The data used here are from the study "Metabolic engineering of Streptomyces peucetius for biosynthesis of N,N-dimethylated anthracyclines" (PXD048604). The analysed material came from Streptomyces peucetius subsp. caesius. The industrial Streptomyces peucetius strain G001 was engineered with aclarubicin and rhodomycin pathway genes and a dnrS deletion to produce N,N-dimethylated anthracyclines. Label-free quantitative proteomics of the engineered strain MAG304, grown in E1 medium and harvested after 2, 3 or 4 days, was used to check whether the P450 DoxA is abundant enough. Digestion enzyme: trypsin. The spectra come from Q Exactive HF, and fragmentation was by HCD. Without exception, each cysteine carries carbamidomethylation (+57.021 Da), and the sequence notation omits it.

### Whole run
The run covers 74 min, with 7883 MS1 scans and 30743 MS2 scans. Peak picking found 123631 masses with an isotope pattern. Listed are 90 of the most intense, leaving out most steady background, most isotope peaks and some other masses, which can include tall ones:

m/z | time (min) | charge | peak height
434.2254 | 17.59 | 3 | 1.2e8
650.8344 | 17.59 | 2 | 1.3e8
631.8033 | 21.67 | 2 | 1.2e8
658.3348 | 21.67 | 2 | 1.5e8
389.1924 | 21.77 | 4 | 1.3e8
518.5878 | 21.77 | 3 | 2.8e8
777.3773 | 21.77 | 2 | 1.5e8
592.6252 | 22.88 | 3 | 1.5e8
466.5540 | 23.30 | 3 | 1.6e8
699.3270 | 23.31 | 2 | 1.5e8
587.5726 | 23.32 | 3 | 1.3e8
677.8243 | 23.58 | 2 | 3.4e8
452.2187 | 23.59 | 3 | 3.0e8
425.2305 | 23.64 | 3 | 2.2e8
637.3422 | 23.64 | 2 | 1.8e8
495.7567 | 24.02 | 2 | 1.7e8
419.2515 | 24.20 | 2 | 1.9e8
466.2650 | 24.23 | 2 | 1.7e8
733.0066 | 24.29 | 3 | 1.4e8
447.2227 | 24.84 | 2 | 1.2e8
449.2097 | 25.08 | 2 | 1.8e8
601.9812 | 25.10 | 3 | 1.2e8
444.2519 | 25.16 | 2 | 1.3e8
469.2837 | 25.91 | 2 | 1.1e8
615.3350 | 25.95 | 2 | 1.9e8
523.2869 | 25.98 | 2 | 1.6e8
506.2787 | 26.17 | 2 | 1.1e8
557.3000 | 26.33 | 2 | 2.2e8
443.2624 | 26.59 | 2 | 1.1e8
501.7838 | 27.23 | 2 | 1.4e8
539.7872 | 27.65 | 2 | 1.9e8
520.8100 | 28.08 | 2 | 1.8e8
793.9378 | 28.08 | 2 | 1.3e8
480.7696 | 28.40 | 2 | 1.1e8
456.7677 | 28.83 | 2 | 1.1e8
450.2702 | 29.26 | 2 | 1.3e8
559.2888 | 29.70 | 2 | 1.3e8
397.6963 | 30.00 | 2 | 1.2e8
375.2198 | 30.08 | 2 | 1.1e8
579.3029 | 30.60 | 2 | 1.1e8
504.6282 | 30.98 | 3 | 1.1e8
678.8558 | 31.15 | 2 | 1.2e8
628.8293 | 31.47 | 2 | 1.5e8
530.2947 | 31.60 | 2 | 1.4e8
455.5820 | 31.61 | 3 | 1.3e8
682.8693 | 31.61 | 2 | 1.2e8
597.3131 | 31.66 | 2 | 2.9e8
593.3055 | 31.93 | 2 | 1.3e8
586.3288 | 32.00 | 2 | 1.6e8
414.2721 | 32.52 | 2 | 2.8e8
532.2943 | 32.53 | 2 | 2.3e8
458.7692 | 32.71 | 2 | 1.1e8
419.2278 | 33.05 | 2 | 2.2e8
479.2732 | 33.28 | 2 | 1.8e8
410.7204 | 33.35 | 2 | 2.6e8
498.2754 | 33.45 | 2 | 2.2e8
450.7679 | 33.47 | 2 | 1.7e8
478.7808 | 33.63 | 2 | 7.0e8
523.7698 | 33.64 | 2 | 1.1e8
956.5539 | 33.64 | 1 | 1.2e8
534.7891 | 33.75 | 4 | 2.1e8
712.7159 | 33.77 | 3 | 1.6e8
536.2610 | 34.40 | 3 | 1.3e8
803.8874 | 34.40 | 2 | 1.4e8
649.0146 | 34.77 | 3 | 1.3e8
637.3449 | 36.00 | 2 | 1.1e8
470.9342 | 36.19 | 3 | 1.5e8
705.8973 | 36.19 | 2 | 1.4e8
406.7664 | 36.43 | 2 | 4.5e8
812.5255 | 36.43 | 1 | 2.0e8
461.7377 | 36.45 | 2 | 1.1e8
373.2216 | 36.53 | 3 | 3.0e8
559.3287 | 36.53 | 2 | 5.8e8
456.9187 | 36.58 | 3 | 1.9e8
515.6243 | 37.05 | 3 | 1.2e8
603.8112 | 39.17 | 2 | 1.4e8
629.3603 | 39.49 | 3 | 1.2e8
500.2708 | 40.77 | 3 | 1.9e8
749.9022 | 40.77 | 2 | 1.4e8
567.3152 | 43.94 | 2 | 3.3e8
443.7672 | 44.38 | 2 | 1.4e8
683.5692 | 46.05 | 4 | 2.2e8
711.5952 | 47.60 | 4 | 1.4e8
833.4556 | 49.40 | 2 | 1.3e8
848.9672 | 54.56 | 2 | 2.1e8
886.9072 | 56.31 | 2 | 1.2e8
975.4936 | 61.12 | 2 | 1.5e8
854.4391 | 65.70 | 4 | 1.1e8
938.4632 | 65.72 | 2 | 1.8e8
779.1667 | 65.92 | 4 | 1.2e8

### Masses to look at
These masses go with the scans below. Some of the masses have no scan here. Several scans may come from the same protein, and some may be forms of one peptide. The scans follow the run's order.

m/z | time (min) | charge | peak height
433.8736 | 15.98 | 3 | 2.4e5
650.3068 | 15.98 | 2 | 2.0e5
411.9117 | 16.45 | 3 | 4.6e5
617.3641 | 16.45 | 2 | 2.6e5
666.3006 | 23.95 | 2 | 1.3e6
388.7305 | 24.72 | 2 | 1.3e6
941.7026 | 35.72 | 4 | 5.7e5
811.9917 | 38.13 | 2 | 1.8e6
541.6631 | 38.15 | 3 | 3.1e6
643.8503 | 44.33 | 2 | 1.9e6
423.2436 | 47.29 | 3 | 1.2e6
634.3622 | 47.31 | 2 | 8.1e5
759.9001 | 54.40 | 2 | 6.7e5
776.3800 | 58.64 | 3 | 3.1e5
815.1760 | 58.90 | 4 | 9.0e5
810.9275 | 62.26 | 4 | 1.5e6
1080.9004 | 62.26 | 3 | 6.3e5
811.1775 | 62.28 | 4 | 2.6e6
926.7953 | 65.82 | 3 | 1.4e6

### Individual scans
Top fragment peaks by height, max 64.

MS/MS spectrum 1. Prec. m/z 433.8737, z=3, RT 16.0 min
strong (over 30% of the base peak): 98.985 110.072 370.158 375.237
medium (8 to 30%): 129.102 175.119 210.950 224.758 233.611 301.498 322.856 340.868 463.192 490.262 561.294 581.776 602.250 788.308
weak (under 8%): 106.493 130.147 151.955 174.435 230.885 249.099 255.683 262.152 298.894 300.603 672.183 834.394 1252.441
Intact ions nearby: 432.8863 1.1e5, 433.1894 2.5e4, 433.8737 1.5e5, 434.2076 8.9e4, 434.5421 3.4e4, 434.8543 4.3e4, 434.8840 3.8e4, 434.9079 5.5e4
Assignment: HGRDGTDADLSR (confidence 0.99)
Ion assignments: [(110.072, "Imm-H"), (175.119, "y1"), (233.611, "b4^2+"), (262.152, "y2"), (370.158, "b7^2+"), (375.237, "y3"), (463.192, "b9^2+"), (490.262, "y4"), (561.294, "y5"), (581.776, "y11^2+"), (834.394, "y8")]

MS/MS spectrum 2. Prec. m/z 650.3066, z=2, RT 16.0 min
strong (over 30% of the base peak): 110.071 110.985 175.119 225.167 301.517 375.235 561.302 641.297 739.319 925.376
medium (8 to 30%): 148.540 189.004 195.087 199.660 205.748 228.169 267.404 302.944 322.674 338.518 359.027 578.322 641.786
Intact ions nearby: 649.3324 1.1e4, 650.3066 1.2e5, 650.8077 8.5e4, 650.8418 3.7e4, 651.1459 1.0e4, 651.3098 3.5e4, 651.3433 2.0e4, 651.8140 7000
The same neutral mass as scan 1, in a different charge state and at about the same time. Recurring here: that scan's y1, y3 and y5.
Assignment: HGRDGTDADLSR (confidence 0.90)
Ion assignments: [(110.071, "Imm-H"), (175.119, "y1"), (195.087, "b2"), (375.235, "y3"), (561.302, "y5"), (641.297, "parent-18^2+"), (641.786, "parent-17^2+"), (739.319, "b7"), (925.376, "b9")]

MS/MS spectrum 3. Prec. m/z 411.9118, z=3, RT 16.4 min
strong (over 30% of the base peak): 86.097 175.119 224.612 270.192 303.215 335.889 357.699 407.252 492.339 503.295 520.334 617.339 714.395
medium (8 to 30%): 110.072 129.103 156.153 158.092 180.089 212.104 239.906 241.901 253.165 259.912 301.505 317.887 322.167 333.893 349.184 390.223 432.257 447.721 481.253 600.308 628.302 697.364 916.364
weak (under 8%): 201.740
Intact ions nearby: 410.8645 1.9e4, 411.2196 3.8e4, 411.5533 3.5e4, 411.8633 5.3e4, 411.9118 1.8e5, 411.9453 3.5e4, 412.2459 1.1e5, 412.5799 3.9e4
Assignment: LRHIPNAEKR (confidence 0.99)
Ion assignments: [(86.097, "Imm-L/I"), (110.072, "Imm-H"), (158.092, "y1-17"), (175.119, "y1"), (212.104, "internal PN"), (253.165, "b2-17"), (270.192, "b2"), (303.215, "y2"), (349.184, "y6-17^2+"), (357.699, "y6^2+"), (390.223, "b3-17"), (407.252, "b3"), (432.257, "y3"), (492.339, "a4"), (503.295, "y4"), (520.334, "b4"), (600.308, "y5-17"), (617.339, "y5"), (697.364, "y6-17"), (714.395, "y6")]

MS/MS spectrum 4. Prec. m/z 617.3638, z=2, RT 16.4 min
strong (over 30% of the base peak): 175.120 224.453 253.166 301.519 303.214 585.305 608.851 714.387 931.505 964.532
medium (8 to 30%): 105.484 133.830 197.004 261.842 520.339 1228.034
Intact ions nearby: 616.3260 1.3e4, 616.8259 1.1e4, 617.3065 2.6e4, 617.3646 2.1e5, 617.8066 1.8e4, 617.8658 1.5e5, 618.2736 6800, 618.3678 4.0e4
The same neutral mass as scan 3, at another charge and at about the same time. Recurring here: scan 3's b4, y1, y2 and y6.
Assignment: LRHIPNAEKR (confidence 0.90)
Ion assignments: [(175.120, "y1"), (253.166, "b2-17"), (303.214, "y2"), (520.339, "b4"), (608.851, "parent-17^2+"), (714.387, "y6"), (931.505, "b8"), (964.532, "y8")]

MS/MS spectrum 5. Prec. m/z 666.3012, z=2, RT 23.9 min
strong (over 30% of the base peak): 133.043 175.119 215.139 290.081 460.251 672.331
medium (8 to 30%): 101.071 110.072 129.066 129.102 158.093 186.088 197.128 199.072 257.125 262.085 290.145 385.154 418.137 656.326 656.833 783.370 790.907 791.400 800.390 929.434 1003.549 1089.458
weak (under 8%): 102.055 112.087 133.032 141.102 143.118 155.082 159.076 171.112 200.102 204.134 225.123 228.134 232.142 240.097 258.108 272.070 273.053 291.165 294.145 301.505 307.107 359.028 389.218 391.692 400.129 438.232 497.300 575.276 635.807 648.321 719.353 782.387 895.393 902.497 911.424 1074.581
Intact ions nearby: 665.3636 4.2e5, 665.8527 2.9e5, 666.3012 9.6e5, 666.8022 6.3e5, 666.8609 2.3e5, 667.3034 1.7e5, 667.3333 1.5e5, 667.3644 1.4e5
Assignment: EICEQPDAVDR (confidence 0.99)
Ion assignments: [(101.071, "Imm-Q"), (102.055, "a1"), (112.087, "Imm-R-17"), (133.043, "Imm-C(cam)"), (143.118, "internal AV-28"), (158.093, "y1-17"), (171.112, "internal AV"), (175.119, "y1"), (215.139, "a2"), (225.123, "b2-18"), (240.097, "internal EQ-18"), (258.108, "internal EQ"), (262.085, "internal CE-28"), (272.070, "internal CE-18"), (290.081, "internal CE"), (290.145, "y2"), (385.154, "b3-18"), (389.218, "y3"), (391.692, "y7-18^2+"), (400.129, "internal CEQ-18"), (418.137, "internal CEQ"), (460.251, "y4"), (575.276, "y5"), (672.331, "y6"), (782.387, "y7-18"), (783.370, "y7-17"), (800.390, "y7"), (911.424, "y8-18"), (929.434, "y8"), (1089.458, "y9")]

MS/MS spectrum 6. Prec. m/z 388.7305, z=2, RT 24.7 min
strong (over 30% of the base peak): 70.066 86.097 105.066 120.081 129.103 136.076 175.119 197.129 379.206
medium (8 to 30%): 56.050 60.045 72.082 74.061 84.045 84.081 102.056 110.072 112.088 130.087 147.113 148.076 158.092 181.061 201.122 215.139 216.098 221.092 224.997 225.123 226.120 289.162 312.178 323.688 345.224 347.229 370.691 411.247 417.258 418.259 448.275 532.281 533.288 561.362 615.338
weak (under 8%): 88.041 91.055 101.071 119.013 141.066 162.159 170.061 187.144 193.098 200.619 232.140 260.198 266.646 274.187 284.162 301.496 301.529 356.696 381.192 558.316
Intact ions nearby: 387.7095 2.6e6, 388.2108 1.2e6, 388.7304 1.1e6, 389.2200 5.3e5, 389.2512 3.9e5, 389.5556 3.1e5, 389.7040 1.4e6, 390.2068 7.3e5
Assignment: SQLTSLK (confidence 0.95)
Ion assignments: [(60.045, "a1"), (74.061, "Imm-T"), (84.045, "Imm-Q-17"), (84.081, "Imm-K-17"), (86.097, "Imm-L/I"), (101.071, "Imm-Q"), (129.103, "y1-18"), (130.087, "y1-17"), (147.113, "y1"), (216.098, "b2"), (260.198, "y2"), (347.229, "y3"), (448.275, "y4"), (561.362, "y5")]

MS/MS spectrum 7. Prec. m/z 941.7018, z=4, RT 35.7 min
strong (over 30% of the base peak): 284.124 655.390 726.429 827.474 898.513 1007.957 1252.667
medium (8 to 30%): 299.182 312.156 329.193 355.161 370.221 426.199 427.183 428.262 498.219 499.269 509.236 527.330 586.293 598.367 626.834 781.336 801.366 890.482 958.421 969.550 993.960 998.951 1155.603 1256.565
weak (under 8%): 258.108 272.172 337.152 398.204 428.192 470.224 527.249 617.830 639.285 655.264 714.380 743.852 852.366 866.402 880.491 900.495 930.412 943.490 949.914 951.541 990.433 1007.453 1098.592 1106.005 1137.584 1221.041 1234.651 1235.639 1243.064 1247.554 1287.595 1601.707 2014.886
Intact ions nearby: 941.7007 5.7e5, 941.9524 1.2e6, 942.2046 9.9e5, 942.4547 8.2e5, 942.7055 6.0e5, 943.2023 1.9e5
Assignment: RAAAESKGESGQDQADEQGVPVDDAPGEAATAGAVVGPR (confidence 0.99)
Ion assignments: [(258.108, "internal EQ"), (272.172, "y2"), (284.124, "internal DAP"), (299.182, "b3"), (312.156, "internal PVD"), (329.193, "y3"), (355.161, "internal APGE"), (370.221, "b4"), (426.199, "internal PGEAA"), (427.183, "internal PVDD"), (428.262, "y4"), (498.219, "internal PVDDA"), (499.269, "b5"), (527.249, "internal PGEAAT"), (527.330, "y5"), (586.293, "b6"), (598.367, "y6"), (617.830, "y14-18^2+"), (626.834, "y14^2+"), (639.285, "b19^3+"), (655.390, "y7"), (714.380, "b7"), (726.429, "y8"), (743.852, "b15^2+"), (801.366, "b16^2+"), (827.474, "y9"), (880.491, "y10-18"), (898.513, "y10"), (949.914, "b19-17^2+"), (951.541, "y11-18"), (958.421, "b19^2+"), (969.550, "y11"), (998.951, "b20-18^2+"), (1007.957, "b20^2+"), (1098.592, "y12"), (1106.005, "b22^2+"), (1155.603, "y13"), (1221.041, "b24^2+"), (1234.651, "y14-18"), (1235.639, "y14-17"), (1247.554, "b25-18^2+"), (1252.667, "y14"), (1256.565, "b25^2+"), (1287.595, "b13"), (1601.707, "b16"), (2014.886, "b20")]

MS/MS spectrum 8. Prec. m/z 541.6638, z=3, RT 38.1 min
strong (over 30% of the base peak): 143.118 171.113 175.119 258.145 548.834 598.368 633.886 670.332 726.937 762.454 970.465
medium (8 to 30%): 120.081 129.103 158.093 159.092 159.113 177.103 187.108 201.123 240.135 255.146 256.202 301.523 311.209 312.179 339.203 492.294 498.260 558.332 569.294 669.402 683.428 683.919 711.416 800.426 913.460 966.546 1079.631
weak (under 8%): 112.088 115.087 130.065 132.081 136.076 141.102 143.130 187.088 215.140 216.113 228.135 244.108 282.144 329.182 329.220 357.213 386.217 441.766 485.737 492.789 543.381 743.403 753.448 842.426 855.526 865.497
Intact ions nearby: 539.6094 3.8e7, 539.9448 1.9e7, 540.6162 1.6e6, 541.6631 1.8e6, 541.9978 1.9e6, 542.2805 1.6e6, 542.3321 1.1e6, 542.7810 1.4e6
Assignment: VASVAVITGRPAGVAVR (confidence 0.99)
Protein: Trehalose 6-phosphate phosphatase (otsB, A0ABY6I7T5)
Ion assignments: [(112.088, "Imm-R-17"), (143.118, "a2"), (158.093, "y1-17"), (159.113, "internal SV-28"), (171.113, "b2"), (175.119, "y1"), (187.108, "internal SV"), (215.140, "internal IT"), (240.135, "b3-18"), (258.145, "b3"), (329.182, "internal ASVA"), (329.220, "a4"), (339.203, "b4-18"), (357.213, "b4"), (441.766, "y9^2+"), (492.294, "y10^2+"), (548.834, "y11^2+"), (598.368, "y12^2+"), (633.886, "y13^2+"), (669.402, "y7"), (683.428, "y14^2+"), (726.937, "y15^2+"), (753.448, "y16-18^2+"), (762.454, "y16^2+"), (865.497, "y9-17"), (966.546, "y10-17"), (1079.631, "y11-17")]
Likely co-fragmented peptide: IGGWTAWHR, 2+, precursor 542.28. Ions: b3 228.135, y2 312.179, y3 498.260, y4 569.294, y8 970.465

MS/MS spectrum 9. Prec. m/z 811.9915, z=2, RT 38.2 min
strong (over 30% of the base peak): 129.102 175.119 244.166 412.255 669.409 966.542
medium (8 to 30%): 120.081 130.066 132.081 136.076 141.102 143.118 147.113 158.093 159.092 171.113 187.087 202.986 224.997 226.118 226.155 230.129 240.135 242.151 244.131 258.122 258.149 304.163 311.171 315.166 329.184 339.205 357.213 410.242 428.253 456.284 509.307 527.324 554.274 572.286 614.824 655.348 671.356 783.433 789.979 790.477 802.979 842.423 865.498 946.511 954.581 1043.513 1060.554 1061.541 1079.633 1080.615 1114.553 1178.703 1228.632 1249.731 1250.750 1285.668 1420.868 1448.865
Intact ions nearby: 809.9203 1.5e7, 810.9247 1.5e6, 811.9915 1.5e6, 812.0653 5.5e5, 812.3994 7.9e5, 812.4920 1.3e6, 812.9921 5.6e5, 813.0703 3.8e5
Same neutral mass as scan 8, in a different charge state and at about the same time. The peaks in common include that scan's b2, b3, b4, y1 and y7.
Assignment: VASVAVITGRPAGVAVR (confidence 0.90)
Protein: Trehalose 6-phosphate phosphatase (otsB, A0ABY6I7T5)
Ion assignments: [(143.118, "a2"), (158.093, "y1-17"), (171.113, "b2"), (175.119, "y1"), (226.118, "internal PAG"), (240.135, "b3-18"), (258.149, "b3"), (329.184, "internal ASVA"), (339.205, "b4-18"), (357.213, "b4"), (410.242, "b5-18"), (428.253, "b5"), (509.307, "b6-18"), (527.324, "b6"), (669.409, "y7"), (802.979, "parent-18^2+"), (865.498, "y9-17"), (954.581, "b10"), (966.542, "y10-17"), (1079.633, "y11-17"), (1178.703, "y12-17"), (1249.731, "y13-17"), (1420.868, "a16"), (1448.865, "b16")]

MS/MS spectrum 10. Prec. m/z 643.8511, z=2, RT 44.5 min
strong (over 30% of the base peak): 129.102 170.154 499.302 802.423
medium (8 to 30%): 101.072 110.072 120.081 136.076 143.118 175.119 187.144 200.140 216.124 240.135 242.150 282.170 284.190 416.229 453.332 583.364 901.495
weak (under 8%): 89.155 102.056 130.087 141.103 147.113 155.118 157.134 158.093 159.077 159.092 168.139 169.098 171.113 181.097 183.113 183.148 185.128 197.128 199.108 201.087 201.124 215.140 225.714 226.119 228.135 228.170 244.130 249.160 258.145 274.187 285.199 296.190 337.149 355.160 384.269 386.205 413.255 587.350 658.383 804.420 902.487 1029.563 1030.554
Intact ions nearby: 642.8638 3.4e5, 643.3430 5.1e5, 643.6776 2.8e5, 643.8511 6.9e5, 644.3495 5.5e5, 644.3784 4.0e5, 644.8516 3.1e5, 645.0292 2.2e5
Assignment: GSLQVPITAMGGR (confidence 0.90)
Ion assignments: [(101.072, "Imm-Q"), (158.093, "y1-17"), (175.119, "y1"), (240.135, "b3-18"), (258.145, "b3"), (386.205, "b4"), (802.423, "y8"), (901.495, "y9"), (1029.563, "y10")]

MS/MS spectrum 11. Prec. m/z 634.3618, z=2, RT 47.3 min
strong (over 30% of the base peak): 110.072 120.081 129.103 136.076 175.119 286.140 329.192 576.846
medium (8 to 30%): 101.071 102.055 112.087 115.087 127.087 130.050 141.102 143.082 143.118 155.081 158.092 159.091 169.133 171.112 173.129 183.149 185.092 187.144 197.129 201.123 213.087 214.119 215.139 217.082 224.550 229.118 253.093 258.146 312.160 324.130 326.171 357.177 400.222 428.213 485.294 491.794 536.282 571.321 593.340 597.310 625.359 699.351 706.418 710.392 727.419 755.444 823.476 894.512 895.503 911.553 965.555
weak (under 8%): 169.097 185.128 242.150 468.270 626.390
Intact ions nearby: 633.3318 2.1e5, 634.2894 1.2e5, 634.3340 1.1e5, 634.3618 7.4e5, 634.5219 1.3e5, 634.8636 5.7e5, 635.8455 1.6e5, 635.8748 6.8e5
Assignment: DGLAALLERPGR (confidence 0.99)
Protein: Trehalose 6-phosphate phosphatase (otsB, A0ABY6I7T5)
Ion assignments: [(102.055, "Imm-E"), (112.087, "Imm-R-17"), (158.092, "y1-17"), (175.119, "y1"), (242.150, "internal GLA"), (258.146, "a3"), (286.140, "b3"), (329.192, "y3"), (357.177, "b4"), (400.222, "a5"), (428.213, "b5"), (468.270, "y4-17"), (485.294, "y4"), (491.794, "y9^2+"), (576.846, "y11^2+"), (597.310, "y5-17"), (625.359, "parent-18^2+"), (710.392, "y6-17"), (727.419, "y6"), (823.476, "y7-17"), (894.512, "y8-17"), (965.555, "y9-17")]

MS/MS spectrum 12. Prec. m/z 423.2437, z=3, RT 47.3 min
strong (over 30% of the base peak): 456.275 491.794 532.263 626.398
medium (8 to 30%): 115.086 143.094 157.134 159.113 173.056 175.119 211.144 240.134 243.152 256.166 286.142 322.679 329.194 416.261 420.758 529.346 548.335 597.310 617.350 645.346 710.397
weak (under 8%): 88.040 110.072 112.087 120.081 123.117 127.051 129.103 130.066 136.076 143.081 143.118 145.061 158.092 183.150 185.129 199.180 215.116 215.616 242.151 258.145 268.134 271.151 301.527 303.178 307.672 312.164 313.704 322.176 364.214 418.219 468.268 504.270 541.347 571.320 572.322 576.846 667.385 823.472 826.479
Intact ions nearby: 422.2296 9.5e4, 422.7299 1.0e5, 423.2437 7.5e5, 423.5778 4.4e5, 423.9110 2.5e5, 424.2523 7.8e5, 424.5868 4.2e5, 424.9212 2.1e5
The same neutral mass as scan 11, in a different charge state and at about the same time. Recurring here: that scan's b3, y1, y3, y9^2+ and y11^2+.
Assignment: DGLAALLERPGR (confidence 0.99)
Protein: Trehalose 6-phosphate phosphatase (otsB, A0ABY6I7T5)
Ion assignments: [(88.040, "a1"), (112.087, "Imm-R-17"), (115.086, "internal AA-28"), (143.081, "internal AA"), (145.061, "a2"), (157.134, "internal LA-28"), (158.092, "y1-17"), (173.056, "b2"), (175.119, "y1"), (185.129, "internal LA"), (215.116, "y2-17"), (242.151, "internal GLA"), (243.152, "y4^2+"), (256.166, "internal LAA"), (258.145, "a3"), (268.134, "b3-18"), (286.142, "b3"), (307.672, "y5^2+"), (312.164, "y3-17"), (329.194, "y3"), (364.214, "y6^2+"), (420.758, "y7^2+"), (456.275, "y8^2+"), (468.268, "y4-17"), (491.794, "y9^2+"), (548.335, "y10^2+"), (576.846, "y11^2+"), (597.310, "y5-17"), (710.397, "y6-17"), (823.472, "y7-17")]

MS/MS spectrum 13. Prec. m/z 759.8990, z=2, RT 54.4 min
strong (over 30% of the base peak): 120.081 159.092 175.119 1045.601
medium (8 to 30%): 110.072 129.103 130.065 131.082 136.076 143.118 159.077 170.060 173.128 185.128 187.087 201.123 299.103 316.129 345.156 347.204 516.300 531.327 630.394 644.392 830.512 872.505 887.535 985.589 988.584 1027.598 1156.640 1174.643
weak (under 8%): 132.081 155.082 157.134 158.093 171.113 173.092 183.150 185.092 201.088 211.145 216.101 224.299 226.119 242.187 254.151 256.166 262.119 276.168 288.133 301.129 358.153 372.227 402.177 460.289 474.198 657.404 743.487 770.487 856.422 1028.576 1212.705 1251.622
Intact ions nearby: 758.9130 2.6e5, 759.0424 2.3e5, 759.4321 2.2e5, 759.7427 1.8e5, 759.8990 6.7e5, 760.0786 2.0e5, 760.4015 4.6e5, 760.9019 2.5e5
Assignment: SAWEGTGSLVALATR (confidence 0.99)
Ion assignments: [(131.082, "a2"), (143.118, "internal VA-28"), (155.082, "internal AT-18"), (157.134, "internal AL-28"), (158.093, "y1-17"), (159.077, "b2"), (159.092, "Imm-W"), (171.113, "internal VA"), (173.092, "internal AT"), (173.128, "internal SL-28"), (175.119, "y1"), (185.128, "internal AL"), (201.123, "internal SL"), (256.166, "internal ALA"), (276.168, "y2"), (288.133, "internal WE-28"), (316.129, "internal WE"), (345.156, "b3"), (347.204, "y3"), (460.289, "y4"), (474.198, "b4"), (531.327, "y5"), (630.394, "y6"), (743.487, "y7"), (830.512, "y8"), (887.535, "y9"), (988.584, "y10"), (1027.598, "y11-18"), (1028.576, "y11-17"), (1045.601, "y11"), (1156.640, "y12-18"), (1174.643, "y12")]

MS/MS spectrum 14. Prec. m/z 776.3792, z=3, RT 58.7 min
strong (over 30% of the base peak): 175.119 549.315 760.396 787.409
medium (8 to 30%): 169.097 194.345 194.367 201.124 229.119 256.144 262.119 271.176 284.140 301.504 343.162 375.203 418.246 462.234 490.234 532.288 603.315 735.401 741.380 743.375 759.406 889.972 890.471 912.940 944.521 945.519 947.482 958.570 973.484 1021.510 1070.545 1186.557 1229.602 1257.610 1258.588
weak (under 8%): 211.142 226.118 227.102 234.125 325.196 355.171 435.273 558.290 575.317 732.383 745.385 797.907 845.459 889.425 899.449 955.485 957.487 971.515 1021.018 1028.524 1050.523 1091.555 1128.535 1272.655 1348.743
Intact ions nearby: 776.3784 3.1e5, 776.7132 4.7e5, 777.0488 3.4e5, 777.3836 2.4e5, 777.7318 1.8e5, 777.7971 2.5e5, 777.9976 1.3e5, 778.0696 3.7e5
Assignment: GGDGFDALRPAEAPWPARPFEA (confidence 0.90)
Ion assignments: [(325.196, "internal RPA"), (787.409, "y7"), (797.907, "y14^2+"), (845.459, "y15-18^2+"), (889.425, "b9"), (889.972, "y16^2+"), (890.471, "y16^2+ 13C"), (947.482, "y17^2+"), (955.485, "y8-18"), (973.484, "y8"), (1021.018, "y18^2+"), (1070.545, "y9"), (1186.557, "b12"), (1257.610, "b13")]

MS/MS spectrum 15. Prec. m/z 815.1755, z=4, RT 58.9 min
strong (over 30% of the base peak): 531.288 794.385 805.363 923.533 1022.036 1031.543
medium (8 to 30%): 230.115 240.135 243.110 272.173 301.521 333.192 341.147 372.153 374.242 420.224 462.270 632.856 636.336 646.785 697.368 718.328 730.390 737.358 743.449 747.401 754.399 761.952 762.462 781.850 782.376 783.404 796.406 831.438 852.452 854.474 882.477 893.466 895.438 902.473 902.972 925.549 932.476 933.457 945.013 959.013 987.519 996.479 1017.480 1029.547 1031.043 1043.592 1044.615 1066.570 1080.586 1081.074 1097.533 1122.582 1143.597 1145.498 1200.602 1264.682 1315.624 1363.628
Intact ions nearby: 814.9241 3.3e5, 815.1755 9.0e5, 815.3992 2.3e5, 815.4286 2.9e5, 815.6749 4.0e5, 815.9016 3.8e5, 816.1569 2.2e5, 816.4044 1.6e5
Assignment: VVDDRLGVPLRFEYGSLGSVTTTGAM[Oxidation]VSWK at M+1 (confidence 0.90)
Ion assignments: [(230.115, "internal TGA"), (333.192, "y2"), (420.224, "y3"), (730.390, "y7-64"), (737.358, "y6"), (754.399, "b21^3+"), (794.385, "y7"), (831.438, "y8-64"), (854.474, "b8"), (893.466, "b16-18^2+"), (895.438, "y8"), (902.473, "b16^2+"), (902.972, "b16^2+ 13C"), (959.013, "b17^2+"), (987.519, "b18^2+"), (996.479, "y9"), (1022.036, "b19-18^2+"), (1031.043, "b19^2+"), (1031.543, "b19^2+ 13C"), (1080.586, "b20^2+"), (1097.533, "y10"), (1122.582, "b21-17^2+")]

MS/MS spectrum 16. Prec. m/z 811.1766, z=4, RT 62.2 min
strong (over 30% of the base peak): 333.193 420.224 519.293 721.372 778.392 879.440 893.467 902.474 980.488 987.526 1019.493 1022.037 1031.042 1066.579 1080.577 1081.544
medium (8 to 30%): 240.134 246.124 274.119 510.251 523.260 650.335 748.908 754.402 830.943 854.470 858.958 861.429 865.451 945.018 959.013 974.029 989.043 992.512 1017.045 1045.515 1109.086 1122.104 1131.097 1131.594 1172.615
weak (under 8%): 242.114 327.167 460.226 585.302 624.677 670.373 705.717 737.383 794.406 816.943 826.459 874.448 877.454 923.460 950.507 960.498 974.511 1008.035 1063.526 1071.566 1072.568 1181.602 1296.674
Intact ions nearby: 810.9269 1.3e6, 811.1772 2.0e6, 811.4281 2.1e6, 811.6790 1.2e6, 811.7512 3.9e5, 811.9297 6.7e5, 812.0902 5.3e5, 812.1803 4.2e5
Assignment: VVDDRLGVPLRFEYGSLGSVTTTGAMVSWK at M+1 (confidence 0.99)
Ion assignments: [(246.124, "internal SW-28"), (274.119, "internal SW"), (333.193, "y2"), (420.224, "y3"), (519.293, "y4"), (585.302, "b5"), (650.335, "y5"), (721.372, "y6"), (748.908, "b13^2+"), (754.402, "b21^3+"), (778.392, "y7"), (854.470, "b8"), (858.958, "b15^2+"), (861.429, "y8-18"), (879.440, "y8"), (893.467, "b16-18^2+"), (902.474, "b16^2+"), (950.507, "b17-17^2+"), (959.013, "b17^2+"), (980.488, "y9"), (987.526, "b18^2+"), (1022.037, "b19-18^2+"), (1031.042, "b19^2+"), (1063.526, "y10-18"), (1071.566, "b20-18^2+"), (1080.577, "b20^2+"), (1081.544, "y10"), (1122.104, "b21-18^2+"), (1131.097, "b21^2+"), (1131.594, "b21^2+ 13C"), (1172.615, "b22-18^2+")]

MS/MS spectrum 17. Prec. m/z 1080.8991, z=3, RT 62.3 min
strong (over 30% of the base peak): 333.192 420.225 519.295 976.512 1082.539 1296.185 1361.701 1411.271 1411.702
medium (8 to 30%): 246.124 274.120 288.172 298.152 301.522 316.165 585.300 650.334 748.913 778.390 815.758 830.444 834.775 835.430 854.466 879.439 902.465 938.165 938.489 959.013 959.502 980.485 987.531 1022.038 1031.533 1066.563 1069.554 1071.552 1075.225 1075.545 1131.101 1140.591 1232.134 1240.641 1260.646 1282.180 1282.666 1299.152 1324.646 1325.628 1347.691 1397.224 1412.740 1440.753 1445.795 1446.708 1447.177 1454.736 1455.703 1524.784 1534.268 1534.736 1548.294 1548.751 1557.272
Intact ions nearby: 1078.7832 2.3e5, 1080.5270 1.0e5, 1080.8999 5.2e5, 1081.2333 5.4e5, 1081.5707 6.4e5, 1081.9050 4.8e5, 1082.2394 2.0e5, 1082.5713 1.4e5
Assignment: VVDDRLGVPLRFEYGSLGSVTTTGAMVSWK (confidence 0.99)
Ion assignments: [(246.124, "internal SW-28"), (274.120, "internal SW"), (316.165, "y2-17"), (333.192, "y2"), (420.225, "y3"), (519.295, "y4"), (585.300, "b5"), (650.334, "y5"), (748.913, "b13^2+"), (778.390, "y7"), (830.444, "b14^2+"), (854.466, "b8"), (879.439, "y8"), (902.465, "b16^2+"), (959.013, "b17^2+"), (976.512, "y27^3+"), (980.485, "y9"), (987.531, "b18^2+"), (1022.038, "b19-18^2+"), (1071.552, "b20-18^2+"), (1075.225, "parent-17^3+"), (1131.101, "b21^2+"), (1232.134, "b23^2+"), (1260.646, "b24^2+"), (1296.185, "b25^2+"), (1324.646, "y13"), (1361.701, "b26^2+"), (1454.736, "b28^2+"), (1524.784, "y15")]

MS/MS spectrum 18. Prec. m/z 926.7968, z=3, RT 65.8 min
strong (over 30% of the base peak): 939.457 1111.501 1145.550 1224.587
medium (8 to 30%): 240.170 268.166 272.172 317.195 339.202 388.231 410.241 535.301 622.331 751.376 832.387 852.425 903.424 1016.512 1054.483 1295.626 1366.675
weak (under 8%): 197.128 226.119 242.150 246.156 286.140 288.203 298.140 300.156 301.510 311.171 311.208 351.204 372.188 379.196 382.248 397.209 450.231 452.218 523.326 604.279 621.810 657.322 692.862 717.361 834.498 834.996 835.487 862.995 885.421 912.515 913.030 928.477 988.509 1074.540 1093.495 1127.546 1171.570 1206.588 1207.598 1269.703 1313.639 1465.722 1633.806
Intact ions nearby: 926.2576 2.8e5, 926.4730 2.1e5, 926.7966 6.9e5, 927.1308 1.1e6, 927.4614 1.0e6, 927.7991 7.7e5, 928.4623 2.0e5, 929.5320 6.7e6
Assignment: AGDKTMLDALEPAVAALGDSTESFAAAR (confidence 0.99)
Ion assignments: [(242.150, "internal AVA"), (246.156, "y2"), (268.166, "internal PAV"), (286.140, "internal LGD"), (298.140, "internal EPA"), (300.156, "internal LDA"), (317.195, "y3"), (339.202, "internal PAVA"), (372.188, "b4"), (388.231, "y4"), (397.209, "internal EPAV"), (410.241, "internal PAVAA"), (452.218, "b9^2+"), (523.326, "internal PAVAAL"), (535.301, "y5"), (604.279, "b6"), (621.810, "b12^2+"), (622.331, "y6"), (657.322, "b13^2+"), (717.361, "b7"), (751.376, "y7"), (832.387, "b8"), (852.425, "y8"), (885.421, "b9-18"), (903.424, "b9"), (939.457, "y9"), (988.509, "a10"), (1016.512, "b10"), (1054.483, "y10"), (1093.495, "y11-18"), (1111.501, "y11"), (1127.546, "b11-18"), (1145.550, "b11"), (1206.588, "y12-18"), (1207.598, "y12-18 13C"), (1224.587, "y12"), (1295.626, "y13"), (1313.639, "b13"), (1366.675, "y14"), (1465.722, "y15"), (1633.806, "y17")]

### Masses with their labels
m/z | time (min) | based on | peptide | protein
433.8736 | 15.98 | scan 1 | HGRDGTDADLSR | -
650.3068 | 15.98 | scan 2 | HGRDGTDADLSR | -
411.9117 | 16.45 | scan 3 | LRHIPNAEKR | -
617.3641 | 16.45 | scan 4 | LRHIPNAEKR | -
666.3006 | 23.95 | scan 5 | EICEQPDAVDR | -
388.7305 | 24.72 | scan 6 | SQLTSLK | -
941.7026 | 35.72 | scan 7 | RAAAESKGESGQDQADEQGVPVDDAPGEAATAGAVVGPR | -
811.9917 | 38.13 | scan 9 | VASVAVITGRPAGVAVR | otsB
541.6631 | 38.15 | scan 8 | VASVAVITGRPAGVAVR | otsB
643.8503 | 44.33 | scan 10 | GSLQVPITAMGGR | -
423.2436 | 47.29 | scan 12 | DGLAALLERPGR | otsB
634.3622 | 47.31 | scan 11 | DGLAALLERPGR | otsB
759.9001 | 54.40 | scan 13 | SAWEGTGSLVALATR | -
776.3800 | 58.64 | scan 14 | GGDGFDALRPAEAPWPARPFEA | -
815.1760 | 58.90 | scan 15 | VVDDRLGVPLRFEYGSLGSVTTTGAM[Oxidation]VSWK at M+1 | -
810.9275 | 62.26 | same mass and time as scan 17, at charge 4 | VVDDRLGVPLRFEYGSLGSVTTTGAMVSWK | -
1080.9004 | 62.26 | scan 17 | VVDDRLGVPLRFEYGSLGSVTTTGAMVSWK | -
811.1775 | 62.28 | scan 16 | VVDDRLGVPLRFEYGSLGSVTTTGAMVSWK at M+1 | -
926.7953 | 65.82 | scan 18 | AGDKTMLDALEPAVAALGDSTESFAAAR | -

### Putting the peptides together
- Scans 8, 9, 11 and 12: 2 peptides of Trehalose 6-phosphate phosphatase (otsB, A0ABY6I7T5). These scans cover residues 23-34 and 72-88 of its 284 residues.